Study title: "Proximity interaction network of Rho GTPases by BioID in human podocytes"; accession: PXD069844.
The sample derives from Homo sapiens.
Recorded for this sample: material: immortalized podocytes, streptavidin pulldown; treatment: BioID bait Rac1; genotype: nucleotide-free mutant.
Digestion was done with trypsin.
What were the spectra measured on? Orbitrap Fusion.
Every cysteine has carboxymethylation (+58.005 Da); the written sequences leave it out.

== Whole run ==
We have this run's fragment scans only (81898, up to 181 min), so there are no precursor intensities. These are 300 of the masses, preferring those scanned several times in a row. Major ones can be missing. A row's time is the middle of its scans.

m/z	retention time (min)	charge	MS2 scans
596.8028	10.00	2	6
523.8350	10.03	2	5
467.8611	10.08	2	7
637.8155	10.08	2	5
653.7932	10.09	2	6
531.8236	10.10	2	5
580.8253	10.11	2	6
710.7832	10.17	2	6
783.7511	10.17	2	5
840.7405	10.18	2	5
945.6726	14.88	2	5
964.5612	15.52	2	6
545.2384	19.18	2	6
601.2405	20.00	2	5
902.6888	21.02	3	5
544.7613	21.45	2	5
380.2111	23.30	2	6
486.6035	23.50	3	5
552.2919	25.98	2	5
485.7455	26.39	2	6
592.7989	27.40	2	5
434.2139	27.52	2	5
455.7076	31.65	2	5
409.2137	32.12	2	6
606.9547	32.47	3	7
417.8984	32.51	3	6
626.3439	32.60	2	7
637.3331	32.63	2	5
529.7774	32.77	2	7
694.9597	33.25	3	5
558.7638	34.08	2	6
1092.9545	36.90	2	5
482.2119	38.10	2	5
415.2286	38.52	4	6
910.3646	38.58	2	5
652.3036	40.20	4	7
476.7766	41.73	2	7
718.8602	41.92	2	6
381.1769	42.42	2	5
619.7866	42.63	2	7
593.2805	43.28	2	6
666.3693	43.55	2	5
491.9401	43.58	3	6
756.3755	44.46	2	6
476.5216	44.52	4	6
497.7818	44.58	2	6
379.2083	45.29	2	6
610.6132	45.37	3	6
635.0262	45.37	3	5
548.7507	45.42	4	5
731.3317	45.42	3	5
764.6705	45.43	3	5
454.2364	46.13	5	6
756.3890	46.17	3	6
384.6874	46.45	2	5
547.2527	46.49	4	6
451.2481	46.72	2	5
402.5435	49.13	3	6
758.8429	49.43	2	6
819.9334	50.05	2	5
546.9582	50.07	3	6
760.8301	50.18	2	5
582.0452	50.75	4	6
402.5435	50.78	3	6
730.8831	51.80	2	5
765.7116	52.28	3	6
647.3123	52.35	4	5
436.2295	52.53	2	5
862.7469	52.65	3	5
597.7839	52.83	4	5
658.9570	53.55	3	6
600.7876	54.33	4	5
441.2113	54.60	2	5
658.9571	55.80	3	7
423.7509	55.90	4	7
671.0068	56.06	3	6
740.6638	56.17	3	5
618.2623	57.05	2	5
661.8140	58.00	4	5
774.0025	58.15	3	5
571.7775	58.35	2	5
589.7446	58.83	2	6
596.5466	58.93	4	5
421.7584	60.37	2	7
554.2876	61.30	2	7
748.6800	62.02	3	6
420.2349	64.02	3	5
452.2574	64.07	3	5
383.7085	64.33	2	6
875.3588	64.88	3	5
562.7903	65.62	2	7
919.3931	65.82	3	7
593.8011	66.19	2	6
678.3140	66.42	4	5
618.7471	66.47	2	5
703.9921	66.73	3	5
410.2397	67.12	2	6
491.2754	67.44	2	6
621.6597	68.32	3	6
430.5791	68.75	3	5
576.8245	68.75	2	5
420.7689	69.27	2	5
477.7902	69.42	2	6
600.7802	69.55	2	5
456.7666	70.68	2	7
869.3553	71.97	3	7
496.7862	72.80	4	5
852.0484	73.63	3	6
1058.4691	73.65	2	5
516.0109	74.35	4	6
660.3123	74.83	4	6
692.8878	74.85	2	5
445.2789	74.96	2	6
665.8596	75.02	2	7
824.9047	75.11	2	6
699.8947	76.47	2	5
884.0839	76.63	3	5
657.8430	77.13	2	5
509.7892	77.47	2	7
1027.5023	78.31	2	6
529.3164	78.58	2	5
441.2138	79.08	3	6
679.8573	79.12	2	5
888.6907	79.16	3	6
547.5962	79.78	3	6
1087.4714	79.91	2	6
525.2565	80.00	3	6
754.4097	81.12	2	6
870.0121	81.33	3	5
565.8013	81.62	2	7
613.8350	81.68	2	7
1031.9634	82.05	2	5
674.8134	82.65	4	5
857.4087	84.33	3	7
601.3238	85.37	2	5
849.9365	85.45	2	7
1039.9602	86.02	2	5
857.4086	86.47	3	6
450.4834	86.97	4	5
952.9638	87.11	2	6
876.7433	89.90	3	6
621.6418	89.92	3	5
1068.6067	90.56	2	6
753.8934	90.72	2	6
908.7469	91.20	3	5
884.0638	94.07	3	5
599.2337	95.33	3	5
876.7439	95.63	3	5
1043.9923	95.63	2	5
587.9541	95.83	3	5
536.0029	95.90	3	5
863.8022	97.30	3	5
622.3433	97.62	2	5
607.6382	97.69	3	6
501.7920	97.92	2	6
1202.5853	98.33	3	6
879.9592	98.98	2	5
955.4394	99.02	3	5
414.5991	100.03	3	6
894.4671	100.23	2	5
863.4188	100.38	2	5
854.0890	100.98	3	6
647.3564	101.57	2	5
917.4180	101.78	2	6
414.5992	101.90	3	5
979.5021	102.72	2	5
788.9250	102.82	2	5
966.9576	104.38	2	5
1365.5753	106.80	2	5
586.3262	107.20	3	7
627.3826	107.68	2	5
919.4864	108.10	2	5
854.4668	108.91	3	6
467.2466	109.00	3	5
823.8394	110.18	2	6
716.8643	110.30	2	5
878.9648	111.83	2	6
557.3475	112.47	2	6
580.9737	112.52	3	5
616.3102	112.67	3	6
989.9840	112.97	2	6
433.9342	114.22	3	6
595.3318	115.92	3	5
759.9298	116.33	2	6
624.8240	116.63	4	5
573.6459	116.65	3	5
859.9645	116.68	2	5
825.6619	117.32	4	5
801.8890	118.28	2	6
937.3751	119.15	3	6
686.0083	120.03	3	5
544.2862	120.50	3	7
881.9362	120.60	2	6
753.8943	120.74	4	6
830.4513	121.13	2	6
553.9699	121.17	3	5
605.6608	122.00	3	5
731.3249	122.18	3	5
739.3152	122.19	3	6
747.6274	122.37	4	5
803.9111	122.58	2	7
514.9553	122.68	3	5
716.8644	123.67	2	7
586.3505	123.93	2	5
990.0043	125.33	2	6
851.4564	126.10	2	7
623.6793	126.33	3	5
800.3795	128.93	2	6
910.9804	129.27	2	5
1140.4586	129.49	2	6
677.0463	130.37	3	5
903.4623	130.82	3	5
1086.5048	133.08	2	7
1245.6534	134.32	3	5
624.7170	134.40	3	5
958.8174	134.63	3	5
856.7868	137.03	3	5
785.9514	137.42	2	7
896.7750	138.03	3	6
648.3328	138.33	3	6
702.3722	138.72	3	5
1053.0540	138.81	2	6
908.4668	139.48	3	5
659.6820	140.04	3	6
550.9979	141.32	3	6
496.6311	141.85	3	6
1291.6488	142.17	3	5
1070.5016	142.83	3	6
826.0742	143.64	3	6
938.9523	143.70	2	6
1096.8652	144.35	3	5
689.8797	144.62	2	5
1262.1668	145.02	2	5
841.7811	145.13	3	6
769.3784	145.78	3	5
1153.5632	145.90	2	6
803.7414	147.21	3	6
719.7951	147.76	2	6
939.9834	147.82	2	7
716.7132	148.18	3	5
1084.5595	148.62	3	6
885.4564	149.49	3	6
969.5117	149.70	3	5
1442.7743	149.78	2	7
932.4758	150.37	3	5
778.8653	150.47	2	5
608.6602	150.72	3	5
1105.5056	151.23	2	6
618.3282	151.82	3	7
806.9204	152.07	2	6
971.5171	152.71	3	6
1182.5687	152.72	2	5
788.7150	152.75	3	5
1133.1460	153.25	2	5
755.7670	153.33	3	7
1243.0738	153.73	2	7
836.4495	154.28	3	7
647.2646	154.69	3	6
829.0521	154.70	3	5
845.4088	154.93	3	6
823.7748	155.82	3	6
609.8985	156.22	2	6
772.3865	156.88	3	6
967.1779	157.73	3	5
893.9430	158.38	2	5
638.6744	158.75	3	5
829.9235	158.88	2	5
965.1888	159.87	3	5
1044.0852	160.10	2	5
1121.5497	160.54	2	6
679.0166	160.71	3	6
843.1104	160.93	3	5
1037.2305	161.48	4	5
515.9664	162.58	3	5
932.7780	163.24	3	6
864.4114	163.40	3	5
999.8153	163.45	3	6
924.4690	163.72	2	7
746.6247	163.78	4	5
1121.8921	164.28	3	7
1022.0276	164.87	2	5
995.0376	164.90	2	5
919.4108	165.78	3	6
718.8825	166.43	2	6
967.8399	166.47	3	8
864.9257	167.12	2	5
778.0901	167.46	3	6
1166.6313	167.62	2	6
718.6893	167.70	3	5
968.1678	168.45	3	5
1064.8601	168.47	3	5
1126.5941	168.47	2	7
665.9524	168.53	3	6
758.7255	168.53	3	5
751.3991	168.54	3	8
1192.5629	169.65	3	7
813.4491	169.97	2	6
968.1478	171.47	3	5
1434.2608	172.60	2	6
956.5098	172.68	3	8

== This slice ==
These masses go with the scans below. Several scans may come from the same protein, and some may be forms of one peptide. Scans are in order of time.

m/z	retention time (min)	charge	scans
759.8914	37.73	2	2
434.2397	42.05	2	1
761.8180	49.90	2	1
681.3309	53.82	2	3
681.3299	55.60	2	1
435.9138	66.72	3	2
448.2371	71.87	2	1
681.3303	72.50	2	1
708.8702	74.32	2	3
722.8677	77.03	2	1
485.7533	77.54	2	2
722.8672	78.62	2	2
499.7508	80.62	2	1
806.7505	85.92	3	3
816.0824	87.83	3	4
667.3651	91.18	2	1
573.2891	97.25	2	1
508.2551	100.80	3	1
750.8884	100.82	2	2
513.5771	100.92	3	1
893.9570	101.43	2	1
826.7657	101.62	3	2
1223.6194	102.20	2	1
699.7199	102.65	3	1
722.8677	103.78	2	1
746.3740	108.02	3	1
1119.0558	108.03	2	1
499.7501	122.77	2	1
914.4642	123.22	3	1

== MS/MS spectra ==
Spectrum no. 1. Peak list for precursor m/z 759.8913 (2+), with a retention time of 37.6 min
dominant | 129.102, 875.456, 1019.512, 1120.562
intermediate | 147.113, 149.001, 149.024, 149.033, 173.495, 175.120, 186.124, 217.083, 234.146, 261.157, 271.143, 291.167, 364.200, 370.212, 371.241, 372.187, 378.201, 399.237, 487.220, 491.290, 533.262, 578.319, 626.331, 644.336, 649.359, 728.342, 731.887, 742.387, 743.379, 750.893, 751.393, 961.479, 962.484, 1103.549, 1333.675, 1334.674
Fragment annotation: 147.113 [y(1)+] | 234.146 [y(2)+] | 291.167 [y(3)+] | 378.201 [y(4)+] | 491.290 [y(5)+] | 578.319 [y(6)+] | 649.359 [y(7)+] | 875.456 [y(9)+] | 962.484 [y(10)+] | 1019.512 [y(11)+] | 1120.562 [y(12)+] | 1333.675 [y(15)+] | 186.124 [b(2)+] | 399.237 [b(5)+] | 644.336 [b(8)+] | 129.102 [y(1)-H2O+] | 1103.549 [y(12)-NH3+] | 626.331 [b(8)-H2O+] | 371.241 [a(5)+] | 750.893 [precursor-H2O++] | 751.393 [precursor-NH3++] | 1334.674 [y(15)+ M+1]
Shortlist:
1. GKGGVTGSPEASISGSK, very high

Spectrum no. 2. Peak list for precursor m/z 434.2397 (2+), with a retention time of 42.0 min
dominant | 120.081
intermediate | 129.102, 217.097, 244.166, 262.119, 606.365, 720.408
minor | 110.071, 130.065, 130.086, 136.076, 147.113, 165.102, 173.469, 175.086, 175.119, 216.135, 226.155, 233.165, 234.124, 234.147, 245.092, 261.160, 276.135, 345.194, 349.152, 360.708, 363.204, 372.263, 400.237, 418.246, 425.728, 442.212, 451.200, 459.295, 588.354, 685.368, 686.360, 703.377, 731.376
Fragment annotation: 147.113 [y(1)+] | 244.166 [y(2)+] | 372.263 [y(3)+] | 459.295 [y(4)+] | 606.365 [y(5)+] | 720.408 [y(6)+] | 360.708 [y(6)++] | 262.119 [b(2)+] | 129.102 [y(1)-H2O+] | 130.086 [y(1)-NH3+] | 226.155 [y(2)-H2O+] | 588.354 [y(5)-H2O+] | 703.377 [y(6)-NH3+] | 245.092 [b(2)-NH3+] | 234.124 [a(2)+] | 425.728 [precursor-NH3++] | 216.135 [int SK] | 345.194 [int FSK-H2O] | 349.152 [int NFS] | 363.204 [int FSK] | 120.081 [immonium F]
Shortlist:
1. FNFSKPK, very high

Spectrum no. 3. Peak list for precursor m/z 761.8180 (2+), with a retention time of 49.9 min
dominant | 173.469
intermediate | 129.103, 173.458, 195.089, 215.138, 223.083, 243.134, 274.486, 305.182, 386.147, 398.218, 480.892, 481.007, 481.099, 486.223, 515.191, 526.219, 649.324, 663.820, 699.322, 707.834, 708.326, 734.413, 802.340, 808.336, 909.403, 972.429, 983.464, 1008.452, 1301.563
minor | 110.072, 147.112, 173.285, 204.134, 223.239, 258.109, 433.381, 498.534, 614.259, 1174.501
Fragment annotation: 147.112 [y(1)+] | 204.134 [y(2)+] | 305.182 [y(3)+] | 808.336 [y(8)+] | 1008.452 [y(10)+] | 223.083 [b(2)+] | 386.147 [b(3)+] | 515.191 [b(4)+] | 614.259 [b(5)+] | 129.103 [y(1)-H2O+] | 195.089 [a(2)+] | 110.072 [immonium H]
Shortlist:
1. [+27.9949]-GHYEVTGSDDETGK, high

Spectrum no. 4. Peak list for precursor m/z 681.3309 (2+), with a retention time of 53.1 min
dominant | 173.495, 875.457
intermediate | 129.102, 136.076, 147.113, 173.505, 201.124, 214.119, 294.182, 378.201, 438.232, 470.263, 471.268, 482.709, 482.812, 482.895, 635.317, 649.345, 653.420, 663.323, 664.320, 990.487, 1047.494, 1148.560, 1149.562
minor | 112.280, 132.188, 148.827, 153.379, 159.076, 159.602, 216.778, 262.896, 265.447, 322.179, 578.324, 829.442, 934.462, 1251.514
Against scan 1, this peptide measures about 157.12 Da lighter. Shared peaks include scan 1's y(1)+, y(4)+, y(6)+, y(7)+ and y(9)+.
Fragment annotation: 147.113 [y(1)+] | 378.201 [y(4)+] | 578.324 [y(6)+] | 649.345 [y(7)+] | 875.457 [y(9)+] | 438.232 [y(9)++] | 990.487 [y(10)+] | 1047.494 [y(11)+] | 1148.560 [y(12)+] | 214.119 [b(3)+] | 129.102 [y(1)-H2O+] | 1149.562 [y(12)+ M+1]
Shortlist:
1. GGVTGS[+27.9949]PEASISGSK, high

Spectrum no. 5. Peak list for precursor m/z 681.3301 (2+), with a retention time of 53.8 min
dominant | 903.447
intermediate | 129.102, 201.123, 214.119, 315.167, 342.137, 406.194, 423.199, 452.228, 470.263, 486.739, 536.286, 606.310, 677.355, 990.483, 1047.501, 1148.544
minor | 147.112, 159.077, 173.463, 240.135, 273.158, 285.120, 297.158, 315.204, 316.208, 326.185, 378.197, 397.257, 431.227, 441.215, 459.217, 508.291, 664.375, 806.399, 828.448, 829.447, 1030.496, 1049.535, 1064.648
Fragment annotation: 147.112 [y(1)+] | 406.194 [y(4)+] | 606.310 [y(6)+] | 677.355 [y(7)+] | 806.399 [y(8)+] | 903.447 [y(9)+] | 452.228 [y(9)++] | 990.483 [y(10)+] | 1047.501 [y(11)+] | 1148.544 [y(12)+] | 214.119 [b(3)+] | 315.167 [b(4)+] | 459.217 [b(6)+] | 129.102 [y(1)-H2O+] | 273.158 [y(3)-H2O+] | 486.739 [y(10)-H2O++] | 297.158 [b(4)-H2O+] | 441.215 [b(6)-H2O+] | 431.227 [a(6)+] | 159.077 [int TG] | 201.123 [int VT]
Shortlist:
1. GGVTGSPEASIS[+27.9949]GSK, low
2. GGVTGSPEASISGS[+27.9949]K, very low
3. GGVTGSPEAS[+27.9949]ISGSK, very low
The site of the modification is ambiguous.

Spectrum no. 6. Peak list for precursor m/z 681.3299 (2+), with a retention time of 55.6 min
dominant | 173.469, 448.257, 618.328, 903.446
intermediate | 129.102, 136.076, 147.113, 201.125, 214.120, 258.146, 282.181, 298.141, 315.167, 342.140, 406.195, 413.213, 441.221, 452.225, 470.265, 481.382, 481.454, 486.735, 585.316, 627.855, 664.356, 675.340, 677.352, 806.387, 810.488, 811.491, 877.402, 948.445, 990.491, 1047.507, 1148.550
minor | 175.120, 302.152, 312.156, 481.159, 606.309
Fragment annotation: 147.113 [y(1)+] | 406.195 [y(4)+] | 606.309 [y(6)+] | 677.352 [y(7)+] | 806.387 [y(8)+] | 903.446 [y(9)+] | 452.225 [y(9)++] | 990.491 [y(10)+] | 1047.507 [y(11)+] | 1148.550 [y(12)+] | 214.120 [b(3)+] | 315.167 [b(4)+] | 129.102 [y(1)-H2O+] | 486.735 [y(10)-H2O++] | 258.146 [int GVT] | 298.141 [int PEA]
Shortlist:
1. GGVTGSPEASISGS[+27.9949]K, low
2. GGVTGSPEASIS[+27.9949]GSK, low
The site of the modification is ambiguous.

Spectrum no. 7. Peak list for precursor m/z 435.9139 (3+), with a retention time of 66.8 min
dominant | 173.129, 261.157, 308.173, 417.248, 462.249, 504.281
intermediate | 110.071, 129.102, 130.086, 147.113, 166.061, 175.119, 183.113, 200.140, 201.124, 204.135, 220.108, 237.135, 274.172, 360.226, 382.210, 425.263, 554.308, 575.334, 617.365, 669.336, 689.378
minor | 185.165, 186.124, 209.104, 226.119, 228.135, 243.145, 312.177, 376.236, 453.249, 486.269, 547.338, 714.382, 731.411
Fragment annotation: 147.113 [y(1)+] | 204.135 [y(2)+] | 261.157 [y(3)+] | 360.226 [y(4)+] | 417.248 [y(5)+] | 504.281 [y(6)+] | 617.365 [y(7)+] | 731.411 [y(8)+] | 237.135 [b(2)+] | 308.173 [b(3)+] | 462.249 [b(5)+] | 575.334 [b(6)+] | 689.378 [b(7)+] | 129.102 [y(1)-H2O+] | 130.086 [y(1)-NH3+] | 186.124 [y(2)-H2O+] | 243.145 [y(3)-H2O+] | 486.269 [y(6)-H2O+] | 714.382 [y(8)-NH3+] | 547.338 [a(6)+] | 173.129 [int LS-CO] | 183.113 [int LS-H2O] | 200.140 [int LN-CO] | 201.124 [int LS] | 209.104 [int HA] | 226.119 [int APG] | 228.135 [int LN] | 382.210 [int PGLN] | 110.071 [immonium H]
Shortlist:
1. VHAPGLNLSGVGGK, very high

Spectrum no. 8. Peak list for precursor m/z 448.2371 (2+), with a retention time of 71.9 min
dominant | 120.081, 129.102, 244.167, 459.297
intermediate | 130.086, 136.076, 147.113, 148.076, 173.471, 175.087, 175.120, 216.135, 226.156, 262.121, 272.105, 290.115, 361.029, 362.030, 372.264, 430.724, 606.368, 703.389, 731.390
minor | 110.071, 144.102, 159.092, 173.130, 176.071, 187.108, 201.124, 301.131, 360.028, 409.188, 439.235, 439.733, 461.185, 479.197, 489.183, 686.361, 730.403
Against scan 2, the neutral mass is about 27.99 Da heavier. The peaks in common include that scan's y(1)+, y(2)+, y(3)+, y(4)+ and y(5)+. Moved by the same mass: scan 2's b(2)+ to 290.115.
Fragment annotation: 147.113 [y(1)+] | 244.167 [y(2)+] | 372.264 [y(3)+] | 459.297 [y(4)+] | 606.368 [y(5)+] | 176.071 [b(1)+] | 290.115 [b(2)+] | 129.102 [y(1)-H2O+] | 130.086 [y(1)-NH3+] | 226.156 [y(2)-H2O+] | 703.389 [y(6)-NH3+] | 272.105 [b(2)-H2O+] | 148.076 [a(1)+] | 262.121 [a(2)+] | 409.188 [a(3)+] | 439.235 [precursor-H2O++] | 216.135 [int SK] | 120.081 [immonium F] | 439.733 [precursor-H2O++ M+1]
Shortlist:
1. [+27.9949]-FNFSKPK, high

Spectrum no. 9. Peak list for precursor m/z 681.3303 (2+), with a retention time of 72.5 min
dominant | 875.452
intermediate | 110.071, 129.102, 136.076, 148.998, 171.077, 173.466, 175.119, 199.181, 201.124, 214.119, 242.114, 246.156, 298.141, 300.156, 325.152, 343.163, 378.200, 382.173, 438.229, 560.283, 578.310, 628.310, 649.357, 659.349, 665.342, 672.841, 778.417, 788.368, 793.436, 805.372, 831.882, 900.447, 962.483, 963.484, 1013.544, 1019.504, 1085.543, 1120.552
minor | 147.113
Same precursor as scan 4, but 19 min later. A modification may sit on another residue here, which would move the fragments between the two sites. Recurring here: that scan's y(1)+, y(4)+, y(7)+, y(9)+ and y(9)++.
Fragment annotation: 147.113 [y(1)+] | 378.200 [y(4)+] | 649.357 [y(7)+] | 875.452 [y(9)+] | 438.229 [y(9)++] | 962.483 [y(10)+] | 1019.504 [y(11)+] | 1120.552 [y(12)+] | 242.114 [b(3)+] | 343.163 [b(4)+] | 129.102 [y(1)-H2O+] | 325.152 [b(4)-H2O+] | 382.173 [b(5)-H2O+] | 214.119 [a(3)+] | 201.124 [int VT] | 298.141 [int PEA] | 963.484 [y(10)+ M+1]
Shortlist:
1. [+27.9949]-GGVTGSPEASISGSK, high

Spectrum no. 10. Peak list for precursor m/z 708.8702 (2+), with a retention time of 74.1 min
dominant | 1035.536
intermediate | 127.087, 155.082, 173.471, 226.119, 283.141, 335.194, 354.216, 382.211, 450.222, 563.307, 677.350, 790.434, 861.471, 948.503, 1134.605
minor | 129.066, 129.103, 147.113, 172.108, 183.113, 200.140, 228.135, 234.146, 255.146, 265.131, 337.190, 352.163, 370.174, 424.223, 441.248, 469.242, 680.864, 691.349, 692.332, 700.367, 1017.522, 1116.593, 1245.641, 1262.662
Fragment annotation: 147.113 [y(1)+] | 234.146 [y(2)+] | 335.194 [y(3)+] | 450.222 [y(4)+] | 563.307 [y(5)+] | 677.350 [y(6)+] | 790.434 [y(7)+] | 861.471 [y(8)+] | 948.503 [y(9)+] | 1035.536 [y(10)+] | 1134.605 [y(11)+] | 1262.662 [y(12)+] | 155.082 [b(2)+] | 283.141 [b(3)+] | 382.211 [b(4)+] | 469.242 [b(5)+] | 129.103 [y(1)-H2O+] | 1017.522 [y(10)-H2O+] | 1116.593 [y(11)-H2O+] | 1245.641 [y(12)-NH3+] | 265.131 [b(3)-H2O+] | 127.087 [a(2)+] | 255.146 [a(3)+] | 354.216 [a(4)+] | 441.248 [a(5)+] | 700.367 [precursor-NH3++] | 200.140 [int QV-CO] | 226.119 [int PQ] | 228.135 [int QV]
Shortlist:
1. GPQVSSALNLDTSK, very high

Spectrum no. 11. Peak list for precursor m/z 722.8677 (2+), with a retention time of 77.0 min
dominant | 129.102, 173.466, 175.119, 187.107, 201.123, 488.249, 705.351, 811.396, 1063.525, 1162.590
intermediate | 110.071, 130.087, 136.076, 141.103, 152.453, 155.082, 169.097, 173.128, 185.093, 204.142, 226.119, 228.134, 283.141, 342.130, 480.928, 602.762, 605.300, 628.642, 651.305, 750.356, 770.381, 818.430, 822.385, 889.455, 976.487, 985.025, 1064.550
Against scan 10, the neutral mass is about 28.00 Da heavier. The peaks in common include that scan's b(2)+ and b(3)+. Shifted by that mass: scan 10's y(6)+ to 705.351, y(7)+ to 818.430, y(8)+ to 889.455, y(9)+ to 976.487, y(10)+ to 1063.525.
Fragment annotation: 705.351 [y(6)+] | 818.430 [y(7)+] | 889.455 [y(8)+] | 976.487 [y(9)+] | 1063.525 [y(10)+] | 1162.590 [y(11)+] | 155.082 [b(2)+] | 283.141 [b(3)+] | 129.102 [y(1)-H2O+] | 130.087 [y(1)-NH3+] | 1064.550 [b(11)-H2O+]
Shortlist:
1. GPQVSSALNLDTS[+27.9949]K, moderate
2. GPQVSSALNLDT[+27.9949]SK, very low
The site of the modification is ambiguous.

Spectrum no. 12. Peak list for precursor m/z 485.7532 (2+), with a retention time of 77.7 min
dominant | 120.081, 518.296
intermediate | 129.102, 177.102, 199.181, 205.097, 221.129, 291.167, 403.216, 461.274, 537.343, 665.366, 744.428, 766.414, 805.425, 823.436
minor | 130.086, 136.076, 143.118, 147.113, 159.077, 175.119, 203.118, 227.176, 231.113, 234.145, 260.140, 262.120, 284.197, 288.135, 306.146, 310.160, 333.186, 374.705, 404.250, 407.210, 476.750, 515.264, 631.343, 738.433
Fragment annotation: 147.113 [y(1)+] | 234.145 [y(2)+] | 291.167 [y(3)+] | 404.250 [y(4)+] | 461.274 [y(5)+] | 518.296 [y(6)+] | 665.366 [y(7)+] | 333.186 [y(7)++] | 766.414 [y(8)+] | 823.436 [y(9)+] | 205.097 [b(2)+] | 306.146 [b(3)+] | 129.102 [y(1)-H2O+] | 130.086 [y(1)-NH3+] | 374.705 [y(8)-H2O++] | 805.425 [y(9)-H2O+] | 403.216 [y(9)-H2O++] | 288.135 [b(3)-H2O+] | 177.102 [a(2)+] | 476.750 [precursor-H2O++] | 159.077 [int GT] | 262.120 [int FGG] | 120.081 [immonium F]
Shortlist:
1. FGTFGGLGSK, very high

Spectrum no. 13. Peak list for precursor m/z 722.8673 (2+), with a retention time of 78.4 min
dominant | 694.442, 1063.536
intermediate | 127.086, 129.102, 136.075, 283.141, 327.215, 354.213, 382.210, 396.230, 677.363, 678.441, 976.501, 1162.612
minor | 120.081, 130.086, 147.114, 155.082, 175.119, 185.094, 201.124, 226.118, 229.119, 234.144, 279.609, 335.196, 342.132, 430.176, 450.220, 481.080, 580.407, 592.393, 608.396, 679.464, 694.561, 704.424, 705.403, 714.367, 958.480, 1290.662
Against scan 10, this peptide measures about 27.99 Da heavier. Recurring here: scan 10's b(2)+, b(3)+, b(4)+, y(1)+, y(2)+, y(3)+ and y(4)+. Shifted by that mass: that scan's y(9)+ to 976.501, y(10)+ to 1063.536, y(11)+ to 1162.612, y(12)+ to 1290.662.
Fragment annotation: 147.114 [y(1)+] | 234.144 [y(2)+] | 335.196 [y(3)+] | 450.220 [y(4)+] | 976.501 [y(9)+] | 1063.536 [y(10)+] | 1162.612 [y(11)+] | 1290.662 [y(12)+] | 155.082 [b(2)+] | 283.141 [b(3)+] | 382.210 [b(4)+] | 129.102 [y(1)-H2O+] | 130.086 [y(1)-NH3+] | 958.480 [y(9)-H2O+] | 127.086 [a(2)+] | 354.213 [a(4)+] | 714.367 [precursor-NH3++]
Shortlist:
1. GPQVSS[+27.9949]ALNLDTSK, high

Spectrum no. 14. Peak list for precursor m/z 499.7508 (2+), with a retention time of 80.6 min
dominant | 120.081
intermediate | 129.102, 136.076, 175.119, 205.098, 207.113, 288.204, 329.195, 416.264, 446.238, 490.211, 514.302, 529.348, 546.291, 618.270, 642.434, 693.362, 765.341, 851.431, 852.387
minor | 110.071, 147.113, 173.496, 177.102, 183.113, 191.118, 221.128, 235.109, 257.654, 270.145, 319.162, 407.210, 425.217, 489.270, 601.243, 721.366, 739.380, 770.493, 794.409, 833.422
Relative to scan 12, this peptide measures about 28.00 Da heavier. Recurring here: that scan's b(2)+ and y(1)+. Moved by the same mass: scan 12's y(3)+ to 319.162, y(5)+ to 489.270, y(6)+ to 546.291, y(7)+ to 693.362, y(8)+ to 794.409.
Fragment annotation: 147.113 [y(1)+] | 319.162 [y(3)+] | 489.270 [y(5)+] | 546.291 [y(6)+] | 693.362 [y(7)+] | 794.409 [y(8)+] | 851.431 [y(9)+] | 205.098 [b(2)+] | 852.387 [b(9)+] | 129.102 [y(1)-H2O+] | 833.422 [y(9)-H2O+] | 177.102 [a(2)+] | 120.081 [immonium F]
Shortlist:
1. FGTFGGLGS[+27.9949]K, high

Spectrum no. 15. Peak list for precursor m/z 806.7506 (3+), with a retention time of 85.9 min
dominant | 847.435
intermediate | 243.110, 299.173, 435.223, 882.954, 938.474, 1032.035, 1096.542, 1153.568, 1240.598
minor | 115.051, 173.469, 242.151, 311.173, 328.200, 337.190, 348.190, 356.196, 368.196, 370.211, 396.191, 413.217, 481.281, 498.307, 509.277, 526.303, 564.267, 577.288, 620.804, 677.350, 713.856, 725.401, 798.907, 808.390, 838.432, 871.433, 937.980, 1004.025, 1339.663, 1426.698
Fragment annotation: 348.190 [y(4)+] | 435.223 [y(5)+] | 564.267 [y(6)+] | 677.350 [y(7)+] | 871.433 [y(9)+] | 1096.542 [y(11)+] | 1153.568 [y(12)+] | 577.288 [y(12)++] | 1240.598 [y(13)+] | 620.804 [y(13)++] | 1339.663 [y(14)+] | 1426.698 [y(15)+] | 713.856 [y(15)++] | 798.907 [y(17)++] | 847.435 [y(18)++] | 882.954 [y(19)++] | 1032.035 [y(22)++] | 115.051 [b(2)+] | 243.110 [b(3)+] | 356.196 [b(4)+] | 413.217 [b(5)+] | 526.303 [b(6)+] | 725.401 [b(8)+] | 838.432 [y(18)-H2O++] | 937.980 [y(20)-H2O++] | 938.474 [y(20)-NH3++] | 396.191 [b(5)-NH3+] | 509.277 [b(6)-NH3+] | 328.200 [a(4)+] | 498.307 [a(6)+] | 242.151 [int QI] | 299.173 [int GQI] | 370.211 [int GLQA]
Shortlist:
1. GGQIGLQAPGLSVSGPQGHLESGSGK, very high

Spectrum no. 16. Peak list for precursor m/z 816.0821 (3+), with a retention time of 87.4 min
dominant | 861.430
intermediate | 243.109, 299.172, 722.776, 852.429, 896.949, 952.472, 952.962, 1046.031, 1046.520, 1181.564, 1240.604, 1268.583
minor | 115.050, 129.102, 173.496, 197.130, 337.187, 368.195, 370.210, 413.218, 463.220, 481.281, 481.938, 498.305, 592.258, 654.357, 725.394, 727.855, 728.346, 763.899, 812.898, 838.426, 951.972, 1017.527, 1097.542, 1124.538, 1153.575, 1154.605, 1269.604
Fragment annotation: 463.220 [y(5)+] | 592.258 [y(6)+] | 1124.538 [y(11)+] | 1181.564 [y(12)+] | 1268.583 [y(13)+] | 727.855 [y(15)++] | 812.898 [y(17)++] | 861.430 [y(18)++] | 896.949 [y(19)++] | 1017.527 [y(21)++] | 1046.031 [y(22)++] | 115.050 [b(2)+] | 243.109 [b(3)+] | 413.218 [b(5)+] | 654.357 [b(7)+] | 725.394 [b(8)+] | 129.102 [y(1)-H2O+] | 852.429 [y(18)-H2O++] | 951.972 [y(20)-H2O++] | 952.472 [y(20)-NH3++] | 299.172 [int GQI] | 370.210 [int GLQA]
Shortlist:
1. GGQIGLQAPGLSVSGPQGHLESGS[+27.9949]GK, low
2. GGQIGLQAPGLSVSGPQGHLES[+27.9949]GSGK, low
The site of the modification is ambiguous.

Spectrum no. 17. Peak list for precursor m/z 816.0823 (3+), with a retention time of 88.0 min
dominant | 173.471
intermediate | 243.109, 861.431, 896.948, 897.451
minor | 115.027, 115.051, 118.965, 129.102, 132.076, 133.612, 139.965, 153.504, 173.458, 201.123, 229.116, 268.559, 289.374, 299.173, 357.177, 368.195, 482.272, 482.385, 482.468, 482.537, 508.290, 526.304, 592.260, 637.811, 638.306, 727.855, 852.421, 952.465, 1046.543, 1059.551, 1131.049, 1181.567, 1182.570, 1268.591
Fragment annotation: 592.260 [y(6)+] | 1181.567 [y(12)+] | 1268.591 [y(13)+] | 727.855 [y(15)++] | 861.431 [y(18)++] | 896.948 [y(19)++] | 115.051 [b(2)+] | 243.109 [b(3)+] | 526.304 [b(6)+] | 129.102 [y(1)-H2O+] | 852.421 [y(18)-H2O++] | 952.465 [y(20)-NH3++] | 508.290 [b(6)-H2O+] | 299.173 [int GQI] | 897.451 [y(19)++ M+1] | 1182.570 [y(12)+ M+1]
Shortlist:
1. GGQIGLQAPGLSVSGPQGHLESGS[+27.9949]GK, very low
2. GGQIGLQAPGLSVSGPQGHLES[+27.9949]GSGK, very low
The site of the modification is ambiguous.

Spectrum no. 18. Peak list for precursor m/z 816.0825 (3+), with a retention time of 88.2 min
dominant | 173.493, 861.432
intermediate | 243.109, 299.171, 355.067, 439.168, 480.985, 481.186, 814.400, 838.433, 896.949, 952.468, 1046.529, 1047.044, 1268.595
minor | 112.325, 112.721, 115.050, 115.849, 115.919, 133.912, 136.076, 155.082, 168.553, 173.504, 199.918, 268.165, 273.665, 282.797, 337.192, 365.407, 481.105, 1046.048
Fragment annotation: 814.400 [y(8)+] | 1268.595 [y(13)+] | 861.432 [y(18)++] | 896.949 [y(19)++] | 115.050 [b(2)+] | 243.109 [b(3)+] | 952.468 [y(20)-NH3++] | 155.082 [int PG] | 268.165 [int PGL] | 299.171 [int GQI]
Shortlist:
1. GGQIGLQAPGLSVS[+27.9949]GPQGHLESGSGK, very low
2. GGQIGLQAPGLSVSGPQGHLESGS[+27.9949]GK, very low
3. GGQIGLQAPGLSVSGPQGHLES[+27.9949]GSGK, very low
The site of the modification is ambiguous.

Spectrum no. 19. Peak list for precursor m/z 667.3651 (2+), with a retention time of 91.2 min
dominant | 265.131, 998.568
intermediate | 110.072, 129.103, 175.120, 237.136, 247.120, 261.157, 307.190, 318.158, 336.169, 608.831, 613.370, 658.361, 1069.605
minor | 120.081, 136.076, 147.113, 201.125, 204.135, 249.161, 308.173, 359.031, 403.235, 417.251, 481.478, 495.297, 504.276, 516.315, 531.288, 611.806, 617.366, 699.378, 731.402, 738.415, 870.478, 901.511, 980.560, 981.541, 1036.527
Relative to scan 7, this peptide measures about 28.00 Da heavier. Recurring here: scan 7's y(1)+, y(2)+, y(3)+, y(5)+, y(6)+, y(7)+ and y(8)+. Moved by the same mass: that scan's b(2)+ to 265.131, b(3)+ to 336.169.
Fragment annotation: 147.113 [y(1)+] | 204.135 [y(2)+] | 261.157 [y(3)+] | 417.251 [y(5)+] | 504.276 [y(6)+] | 617.366 [y(7)+] | 731.402 [y(8)+] | 901.511 [y(10)+] | 998.568 [y(11)+] | 1069.605 [y(12)+] | 265.131 [b(2)+] | 336.169 [b(3)+] | 129.103 [y(1)-H2O+] | 980.560 [y(11)-H2O+] | 981.541 [y(11)-NH3+] | 247.120 [b(2)-H2O+] | 318.158 [b(3)-H2O+] | 237.136 [a(2)+] | 308.173 [a(3)+] | 658.361 [precursor-H2O++] | 201.125 [int LS] | 495.297 [int PGLNL] | 110.072 [immonium H]
Shortlist:
1. [+27.9949]-VHAPGLNLSGVGGK, high

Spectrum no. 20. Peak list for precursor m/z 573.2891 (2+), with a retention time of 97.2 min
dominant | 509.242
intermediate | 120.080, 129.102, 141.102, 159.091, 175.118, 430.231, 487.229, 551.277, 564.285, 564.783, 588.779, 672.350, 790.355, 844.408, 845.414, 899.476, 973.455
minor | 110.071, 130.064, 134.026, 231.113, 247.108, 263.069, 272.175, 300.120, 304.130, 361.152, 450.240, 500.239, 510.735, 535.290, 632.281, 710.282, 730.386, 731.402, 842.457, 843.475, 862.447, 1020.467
Fragment annotation: 535.290 [y(5)+] | 672.350 [y(6)+] | 842.457 [y(8)+] | 899.476 [y(9)+] | 450.240 [y(9)++] | 247.108 [b(2)+] | 304.130 [b(3)+] | 361.152 [b(4)+] | 500.239 [b(10)++] | 129.102 [y(1)-H2O+] | 564.285 [precursor-H2O++] | 564.783 [precursor-NH3++] | 110.071 [immonium H] | 120.080 [immonium F]
Shortlist:
1. [+27.9949]-FAGGLHFSGPK, moderate

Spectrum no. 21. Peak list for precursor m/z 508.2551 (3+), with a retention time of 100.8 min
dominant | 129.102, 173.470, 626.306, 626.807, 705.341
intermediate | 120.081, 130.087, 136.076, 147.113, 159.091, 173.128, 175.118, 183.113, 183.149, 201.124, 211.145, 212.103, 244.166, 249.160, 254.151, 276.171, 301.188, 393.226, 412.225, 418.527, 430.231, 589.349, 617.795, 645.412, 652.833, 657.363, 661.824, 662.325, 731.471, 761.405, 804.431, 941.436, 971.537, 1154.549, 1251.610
Fragment annotation: 147.113 [y(1)+] | 244.166 [y(2)+] | 301.188 [y(3)+] | 430.231 [y(4)+] | 657.363 [y(6)+] | 804.431 [y(7)+] | 941.436 [y(8)+] | 1154.549 [y(10)+] | 1251.610 [y(11)+] | 626.306 [y(11)++] | 661.824 [y(12)++] | 705.341 [y(13)++] | 201.124 [b(2)+] | 129.102 [y(1)-H2O+] | 130.087 [y(1)-NH3+] | 412.225 [y(4)-H2O+] | 617.795 [y(11)-NH3++] | 183.113 [b(2)-H2O+] | 254.151 [b(3)-H2O+] | 173.128 [a(2)+] | 212.103 [int PN] | 120.081 [immonium F] | 626.807 [y(11)++ M+1] | 662.325 [y(12)++ M+1]
Shortlist:
1. ISAPNVDFNLEGPK and a sodium ion in place of a proton (+21.982 Da), position not fixed by the fragments, high

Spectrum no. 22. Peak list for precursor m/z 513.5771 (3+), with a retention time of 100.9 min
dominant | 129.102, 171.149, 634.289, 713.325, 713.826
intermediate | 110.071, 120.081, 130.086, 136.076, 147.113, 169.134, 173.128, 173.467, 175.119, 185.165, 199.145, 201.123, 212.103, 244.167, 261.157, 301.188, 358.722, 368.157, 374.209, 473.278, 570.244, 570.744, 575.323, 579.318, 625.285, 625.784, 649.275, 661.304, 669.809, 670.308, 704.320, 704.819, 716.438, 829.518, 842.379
Fragment annotation: 147.113 [y(1)+] | 244.167 [y(2)+] | 301.188 [y(3)+] | 634.289 [y(11)++] | 669.809 [y(12)++] | 713.325 [y(13)++] | 201.123 [b(2)+] | 129.102 [y(1)-H2O+] | 130.086 [y(1)-NH3+] | 625.285 [y(11)-H2O++] | 704.320 [y(13)-H2O++] | 704.819 [y(13)-NH3++] | 173.128 [a(2)+] | 120.081 [immonium F] | 670.308 [y(12)++ M+1] | 713.826 [y(13)++ M+1]
Shortlist:
1. ISAPNVDFNLEGPK with a calcium ion in place of two protons (+37.947 Da) (unlocalised), low

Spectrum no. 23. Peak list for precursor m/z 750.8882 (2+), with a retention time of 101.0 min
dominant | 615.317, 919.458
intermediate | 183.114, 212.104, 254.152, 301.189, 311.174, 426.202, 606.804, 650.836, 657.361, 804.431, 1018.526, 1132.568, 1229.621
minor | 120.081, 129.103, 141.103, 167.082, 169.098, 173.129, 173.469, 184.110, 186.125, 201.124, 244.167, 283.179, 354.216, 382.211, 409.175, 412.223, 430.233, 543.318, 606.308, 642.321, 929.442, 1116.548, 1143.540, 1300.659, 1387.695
Relative to scan 21, this peptide measures about 21.98 Da lighter. The peaks in common include that scan's b(2)+, y(2)+, y(3)+, y(4)+, y(6)+ and y(7)+. Shifted by that mass, divided by the ion's charge: that scan's y(8)+ to 919.458, y(10)+ to 1132.568, y(11)+ to 1229.621, y(11)++ to 615.317, y(12)++ to 650.836.
Fragment annotation: 244.167 [y(2)+] | 301.189 [y(3)+] | 430.233 [y(4)+] | 543.318 [y(5)+] | 657.361 [y(6)+] | 804.431 [y(7)+] | 919.458 [y(8)+] | 1018.526 [y(9)+] | 1132.568 [y(10)+] | 1229.621 [y(11)+] | 615.317 [y(11)++] | 1300.659 [y(12)+] | 650.836 [y(12)++] | 1387.695 [y(13)+] | 201.124 [b(2)+] | 129.103 [y(1)-H2O+] | 283.179 [y(3)-H2O+] | 412.223 [y(4)-H2O+] | 606.308 [y(11)-H2O++] | 606.804 [y(11)-NH3++] | 642.321 [y(12)-NH3++] | 183.114 [b(2)-H2O+] | 254.152 [b(3)-H2O+] | 173.129 [a(2)+] | 141.103 [int AP-CO] | 169.098 [int AP] | 184.110 [int PN-CO] | 212.104 [int PN] | 311.174 [int PNV] | 382.211 [int APNV] | 426.202 [int PNVD] | 120.081 [immonium F]
Shortlist:
1. ISAPNVDFNLEGPK, very high

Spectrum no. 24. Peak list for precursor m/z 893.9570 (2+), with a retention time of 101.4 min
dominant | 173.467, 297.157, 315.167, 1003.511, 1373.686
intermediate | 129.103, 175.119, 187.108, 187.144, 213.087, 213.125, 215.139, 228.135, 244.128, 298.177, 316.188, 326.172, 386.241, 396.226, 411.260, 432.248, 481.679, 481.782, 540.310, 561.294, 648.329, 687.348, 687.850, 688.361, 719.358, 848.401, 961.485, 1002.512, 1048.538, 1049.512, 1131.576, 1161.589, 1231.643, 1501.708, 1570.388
Fragment annotation: 432.248 [y(4)+] | 561.294 [y(5)+] | 648.329 [y(6)+] | 719.358 [y(7)+] | 848.401 [y(8)+] | 961.485 [y(9)+] | 1161.589 [y(11)+] | 1373.686 [y(13)+] | 687.348 [y(13)++] | 1501.708 [y(15)+] | 187.108 [b(2)+] | 129.103 [y(1)-H2O+] | 396.226 [b(5)-H2O+] | 228.135 [int VGA] | 244.128 [int SVG] | 315.167 [int SVGA] | 326.172 [int PDL] | 687.850 [y(13)++ M+1]
Shortlist:
1. VSVGAPDLSLEASEGS[+27.9949]IK, high

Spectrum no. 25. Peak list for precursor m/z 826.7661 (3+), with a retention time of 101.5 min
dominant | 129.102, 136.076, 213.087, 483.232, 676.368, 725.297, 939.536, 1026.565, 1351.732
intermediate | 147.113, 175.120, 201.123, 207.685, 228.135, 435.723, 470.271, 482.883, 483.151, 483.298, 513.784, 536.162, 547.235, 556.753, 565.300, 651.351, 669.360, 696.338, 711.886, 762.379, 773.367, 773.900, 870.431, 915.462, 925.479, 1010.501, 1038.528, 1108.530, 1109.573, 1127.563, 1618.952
Fragment annotation: 147.113 [y(1)+] | 939.536 [y(9)+] | 470.271 [y(9)++] | 1026.565 [y(10)+] | 513.784 [y(10)++] | 1351.732 [y(13)+] | 676.368 [y(13)++] | 711.886 [y(14)++] | 228.135 [b(5)++] | 669.360 [b(7)+] | 870.431 [b(10)+] | 435.723 [b(10)++] | 1127.563 [b(13)+] | 129.102 [y(1)-H2O+] | 651.351 [b(7)-H2O+] | 1038.528 [b(12)-H2O+] | 1109.573 [b(13)-H2O+] | 201.123 [int IS] | 213.087 [int PD]
Shortlist:
1. [+27.9949]-IKGGADVSGGVSAPDISLGEGHLSVK, very low

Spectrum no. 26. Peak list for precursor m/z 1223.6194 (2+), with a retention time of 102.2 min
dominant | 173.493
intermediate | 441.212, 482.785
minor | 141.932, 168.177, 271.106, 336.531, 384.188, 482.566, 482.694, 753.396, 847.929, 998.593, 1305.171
Fragment annotation: 271.106 [b(3)+] | 384.188 [b(4)+] | 441.212 [b(5)+] | 753.396 [b(8)+]
Shortlist:
1. [+27.9949]-GGQIGLQAPGLSVSGPQGHLESGSGK, low

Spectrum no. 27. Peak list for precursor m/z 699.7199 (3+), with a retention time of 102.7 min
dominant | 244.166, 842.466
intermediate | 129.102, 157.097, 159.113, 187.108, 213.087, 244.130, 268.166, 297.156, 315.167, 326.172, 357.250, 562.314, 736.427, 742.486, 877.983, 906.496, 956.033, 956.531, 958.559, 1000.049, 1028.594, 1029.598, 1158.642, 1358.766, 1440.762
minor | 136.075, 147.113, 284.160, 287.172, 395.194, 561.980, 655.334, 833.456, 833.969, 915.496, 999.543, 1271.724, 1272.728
Against scan 24, this peptide measures about 310.24 Da heavier. Shared peaks include that scan's b(2)+. Moved by the same mass: scan 24's y(4)+ to 742.486 (y(7)+ here), y(6)+ to 958.559 (y(9)+ here), y(7)+ to 1029.598 (y(10)+ here), y(8)+ to 1158.642 (y(11)+ here), y(9)+ to 1271.724 (y(12)+ here).
Fragment annotation: 147.113 [y(1)+] | 244.166 [y(2)+] | 357.250 [y(3)+] | 742.486 [y(7)+] | 958.559 [y(9)+] | 1029.598 [y(10)+] | 1158.642 [y(11)+] | 1271.724 [y(12)+] | 1358.766 [y(13)+] | 736.427 [y(14)++] | 842.466 [y(16)++] | 877.983 [y(17)++] | 906.496 [y(18)++] | 956.033 [y(19)++] | 999.543 [y(20)++] | 187.108 [b(2)+] | 129.102 [y(1)-H2O+] | 833.456 [y(16)-H2O++] | 268.166 [b(3)-H2O+] | 159.113 [a(2)+] | 157.097 [int VG] | 213.087 [int PD] | 244.130 [int SVG] | 315.167 [int SVGA] | 326.172 [int PDL] | 655.334 [int PDLSLE] | 956.531 [y(19)++ M+1] | 1000.049 [y(20)++ M+1] | 1272.728 [y(12)+ M+1]
Shortlist:
1. VSVGAPDLSLEASEGSIKLPK, very high

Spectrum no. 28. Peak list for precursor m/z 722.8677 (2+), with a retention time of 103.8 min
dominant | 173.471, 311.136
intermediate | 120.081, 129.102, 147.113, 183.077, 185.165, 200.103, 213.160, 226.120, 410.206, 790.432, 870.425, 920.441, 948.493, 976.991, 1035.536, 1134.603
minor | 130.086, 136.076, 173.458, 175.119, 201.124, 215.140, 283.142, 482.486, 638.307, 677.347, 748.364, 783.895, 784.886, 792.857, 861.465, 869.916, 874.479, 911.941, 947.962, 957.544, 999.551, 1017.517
Relative to scan 10, this peptide measures about 28.00 Da heavier. Shared peaks include scan 10's y(1)+, y(6)+, y(7)+, y(8)+, y(9)+, y(10)+ and y(11)+. Moved by the same mass: that scan's b(2)+ to 183.077, b(3)+ to 311.136, b(4)+ to 410.206.
Fragment annotation: 147.113 [y(1)+] | 677.347 [y(6)+] | 790.432 [y(7)+] | 861.465 [y(8)+] | 948.493 [y(9)+] | 1035.536 [y(10)+] | 1134.603 [y(11)+] | 183.077 [b(2)+] | 311.136 [b(3)+] | 410.206 [b(4)+] | 129.102 [y(1)-H2O+] | 130.086 [y(1)-NH3+] | 1017.517 [y(10)-H2O+] | 283.142 [a(3)+]
Shortlist:
1. [+27.9949]-GPQVSSALNLDTSK, high

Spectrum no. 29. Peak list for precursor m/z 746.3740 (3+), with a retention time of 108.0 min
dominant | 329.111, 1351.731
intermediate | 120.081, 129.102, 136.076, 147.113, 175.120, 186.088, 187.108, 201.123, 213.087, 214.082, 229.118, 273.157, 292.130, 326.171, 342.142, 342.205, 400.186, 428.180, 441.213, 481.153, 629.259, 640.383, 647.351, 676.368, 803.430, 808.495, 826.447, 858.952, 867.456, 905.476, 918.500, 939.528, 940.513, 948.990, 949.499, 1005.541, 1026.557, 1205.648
Fragment annotation: 147.113 [y(1)+] | 640.383 [y(6)+] | 826.447 [y(8)+] | 939.528 [y(9)+] | 1026.557 [y(10)+] | 1351.731 [y(13)+] | 676.368 [y(13)++] | 905.476 [y(19)++] | 214.082 [b(3)+] | 329.111 [b(4)+] | 428.180 [b(5)+] | 629.259 [b(8)+] | 129.102 [y(1)-H2O+] | 186.088 [a(3)+] | 400.186 [a(5)+] | 187.108 [int VS] | 201.123 [int IS] | 213.087 [int PD] | 229.118 [int DI] | 326.171 [int PDI]
Shortlist:
1. [+27.9949]-GGADVSGGVSAPDISLGEGHLSVK, low

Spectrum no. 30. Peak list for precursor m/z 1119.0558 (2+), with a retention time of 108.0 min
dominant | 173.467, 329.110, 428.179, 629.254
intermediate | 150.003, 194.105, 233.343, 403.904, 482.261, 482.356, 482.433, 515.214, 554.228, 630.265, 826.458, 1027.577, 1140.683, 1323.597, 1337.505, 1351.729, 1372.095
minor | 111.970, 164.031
Fragment annotation: 1351.729 [y(13)+] | 329.110 [b(4)+] | 428.179 [b(5)+] | 515.214 [b(6)+] | 629.254 [b(8)+] | 554.228 [b(7)-H2O+]
Shortlist:
1. [+27.9949]-GGADVSGGVSAPDISLGEGHLSVK, low

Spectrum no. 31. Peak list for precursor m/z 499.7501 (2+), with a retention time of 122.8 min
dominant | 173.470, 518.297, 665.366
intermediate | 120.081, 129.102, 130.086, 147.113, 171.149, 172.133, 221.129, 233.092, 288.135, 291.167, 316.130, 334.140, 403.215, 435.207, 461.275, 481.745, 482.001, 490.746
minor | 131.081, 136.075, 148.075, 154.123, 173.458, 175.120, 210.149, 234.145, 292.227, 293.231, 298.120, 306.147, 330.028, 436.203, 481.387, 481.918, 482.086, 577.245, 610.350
Compared with scan 12, the neutral mass is about 27.99 Da heavier. Recurring here: scan 12's y(1)+, y(2)+, y(3)+, y(5)+, y(6)+ and y(7)+. Moved by the same mass: that scan's b(2)+ to 233.092, b(3)+ to 334.140.
Fragment annotation: 147.113 [y(1)+] | 234.145 [y(2)+] | 291.167 [y(3)+] | 461.275 [y(5)+] | 518.297 [y(6)+] | 665.366 [y(7)+] | 233.092 [b(2)+] | 334.140 [b(3)+] | 129.102 [y(1)-H2O+] | 130.086 [y(1)-NH3+] | 403.215 [y(9)-H2O++] | 316.130 [b(3)-H2O+] | 577.245 [b(6)-H2O+] | 148.075 [a(1)+] | 306.147 [a(3)+] | 490.746 [precursor-H2O++] | 120.081 [immonium F]
Shortlist:
1. [+27.9949]-FGTFGGLGSK, high

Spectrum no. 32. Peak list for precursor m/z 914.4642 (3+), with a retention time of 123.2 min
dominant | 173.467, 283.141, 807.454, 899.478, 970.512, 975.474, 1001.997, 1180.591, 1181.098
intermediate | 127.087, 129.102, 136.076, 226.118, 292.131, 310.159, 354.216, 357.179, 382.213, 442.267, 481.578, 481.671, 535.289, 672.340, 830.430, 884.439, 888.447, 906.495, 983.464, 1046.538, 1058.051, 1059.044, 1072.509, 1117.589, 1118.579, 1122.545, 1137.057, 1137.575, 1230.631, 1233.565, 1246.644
Fragment annotation: 535.289 [y(5)+] | 672.340 [y(6)+] | 899.478 [y(9)+] | 970.512 [y(10)+] | 1117.589 [y(11)+] | 830.430 [y(14)++] | 1058.051 [y(18)++] | 1137.057 [y(20)++] | 1180.591 [y(21)++] | 283.141 [b(3)+] | 382.213 [b(4)+] | 129.102 [y(1)-H2O+] | 127.087 [a(2)+] | 354.216 [a(4)+] | 292.131 [int FSG] | 1181.098 [y(21)++ M+1]
Shortlist:
1. GPQVSSALNLDTSK[+226.0776]FAGGLHFSGPK, very low

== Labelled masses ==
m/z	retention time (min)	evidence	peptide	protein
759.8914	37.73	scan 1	GKGGVTGSPEASISGSK	AHNAK
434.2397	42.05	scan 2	FNFSKPK	AHNAK
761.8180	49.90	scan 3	[+27.9949]-GHYEVTGSDDETGK	AHNAK
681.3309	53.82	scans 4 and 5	GGVTGS[+27.9949]PEASISGSK	AHNAK
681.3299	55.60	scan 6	GGVTGSPEASISGS[+27.9949]K (site uncertain)	AHNAK
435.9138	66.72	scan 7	VHAPGLNLSGVGGK	AHNAK
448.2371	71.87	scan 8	[+27.9949]-FNFSKPK	AHNAK
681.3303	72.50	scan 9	[+27.9949]-GGVTGSPEASISGSK	AHNAK
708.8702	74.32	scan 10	GPQVSSALNLDTSK	AHNAK
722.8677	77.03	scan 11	GPQVSSALNLDTS[+27.9949]K (site uncertain)	AHNAK
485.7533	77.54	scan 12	FGTFGGLGSK	AHNAK
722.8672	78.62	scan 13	GPQVSS[+27.9949]ALNLDTSK	AHNAK
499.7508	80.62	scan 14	FGTFGGLGS[+27.9949]K	AHNAK
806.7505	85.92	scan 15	GGQIGLQAPGLSVSGPQGHLESGSGK	AHNAK
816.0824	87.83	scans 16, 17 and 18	GGQIGLQAPGLSVSGPQGHLESGS[+27.9949]GK (site uncertain)	AHNAK
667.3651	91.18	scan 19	[+27.9949]-VHAPGLNLSGVGGK	AHNAK
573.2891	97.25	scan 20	[+27.9949]-FAGGLHFSGPK (uncertain)	AHNAK, if the peptide is right
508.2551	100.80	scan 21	ISAPNVDFNLEGPK, carrying a sodium ion in place of a proton (+21.982 Da) at an undetermined site	AHNAK
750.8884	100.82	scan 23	ISAPNVDFNLEGPK	AHNAK
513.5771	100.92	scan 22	ISAPNVDFNLEGPK with a calcium ion in place of two protons (+37.947 Da) (unlocalised) (only a guess)	AHNAK, if the peptide is right
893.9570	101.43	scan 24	VSVGAPDLSLEASEGS[+27.9949]IK	AHNAK
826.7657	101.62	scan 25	[+27.9949]-IKGGADVSGGVSAPDISLGEGHLSVK (only a guess)	AHNAK, if the peptide is right
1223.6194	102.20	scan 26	[+27.9949]-GGQIGLQAPGLSVSGPQGHLESGSGK (only a guess)	AHNAK, if the peptide is right
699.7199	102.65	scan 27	VSVGAPDLSLEASEGSIKLPK	AHNAK
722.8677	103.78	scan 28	[+27.9949]-GPQVSSALNLDTSK	AHNAK
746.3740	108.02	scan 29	[+27.9949]-GGADVSGGVSAPDISLGEGHLSVK (only a guess)	AHNAK, if the peptide is right
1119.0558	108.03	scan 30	[+27.9949]-GGADVSGGVSAPDISLGEGHLSVK (only a guess)	AHNAK, if the peptide is right
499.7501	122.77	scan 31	[+27.9949]-FGTFGGLGSK	AHNAK
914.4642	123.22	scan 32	GPQVSSALNLDTSK[+226.0776]FAGGLHFSGPK (only a guess)	AHNAK, if the peptide is right

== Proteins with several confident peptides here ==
- Scans 1, 2, 3, 4, 5, 6, 7, 8, 9, 10, 11, 12, 13, 14, 15, 16, 19, 21, 23, 24, 27, 28 and 31: 11 peptides of Neuroblast differentiation-associated protein AHNAK (AHNAK, Q09666). These scans cover residues 5324-5337, 5385-5405, 5447-5460, 5599-5612, 5630-5655, 5717-5740, 5822-5831 and 5834-5847 of its 5890 residues. Scans 17, 18, 20, 22, 25, 26, 29, 30 and 32 may belong here too.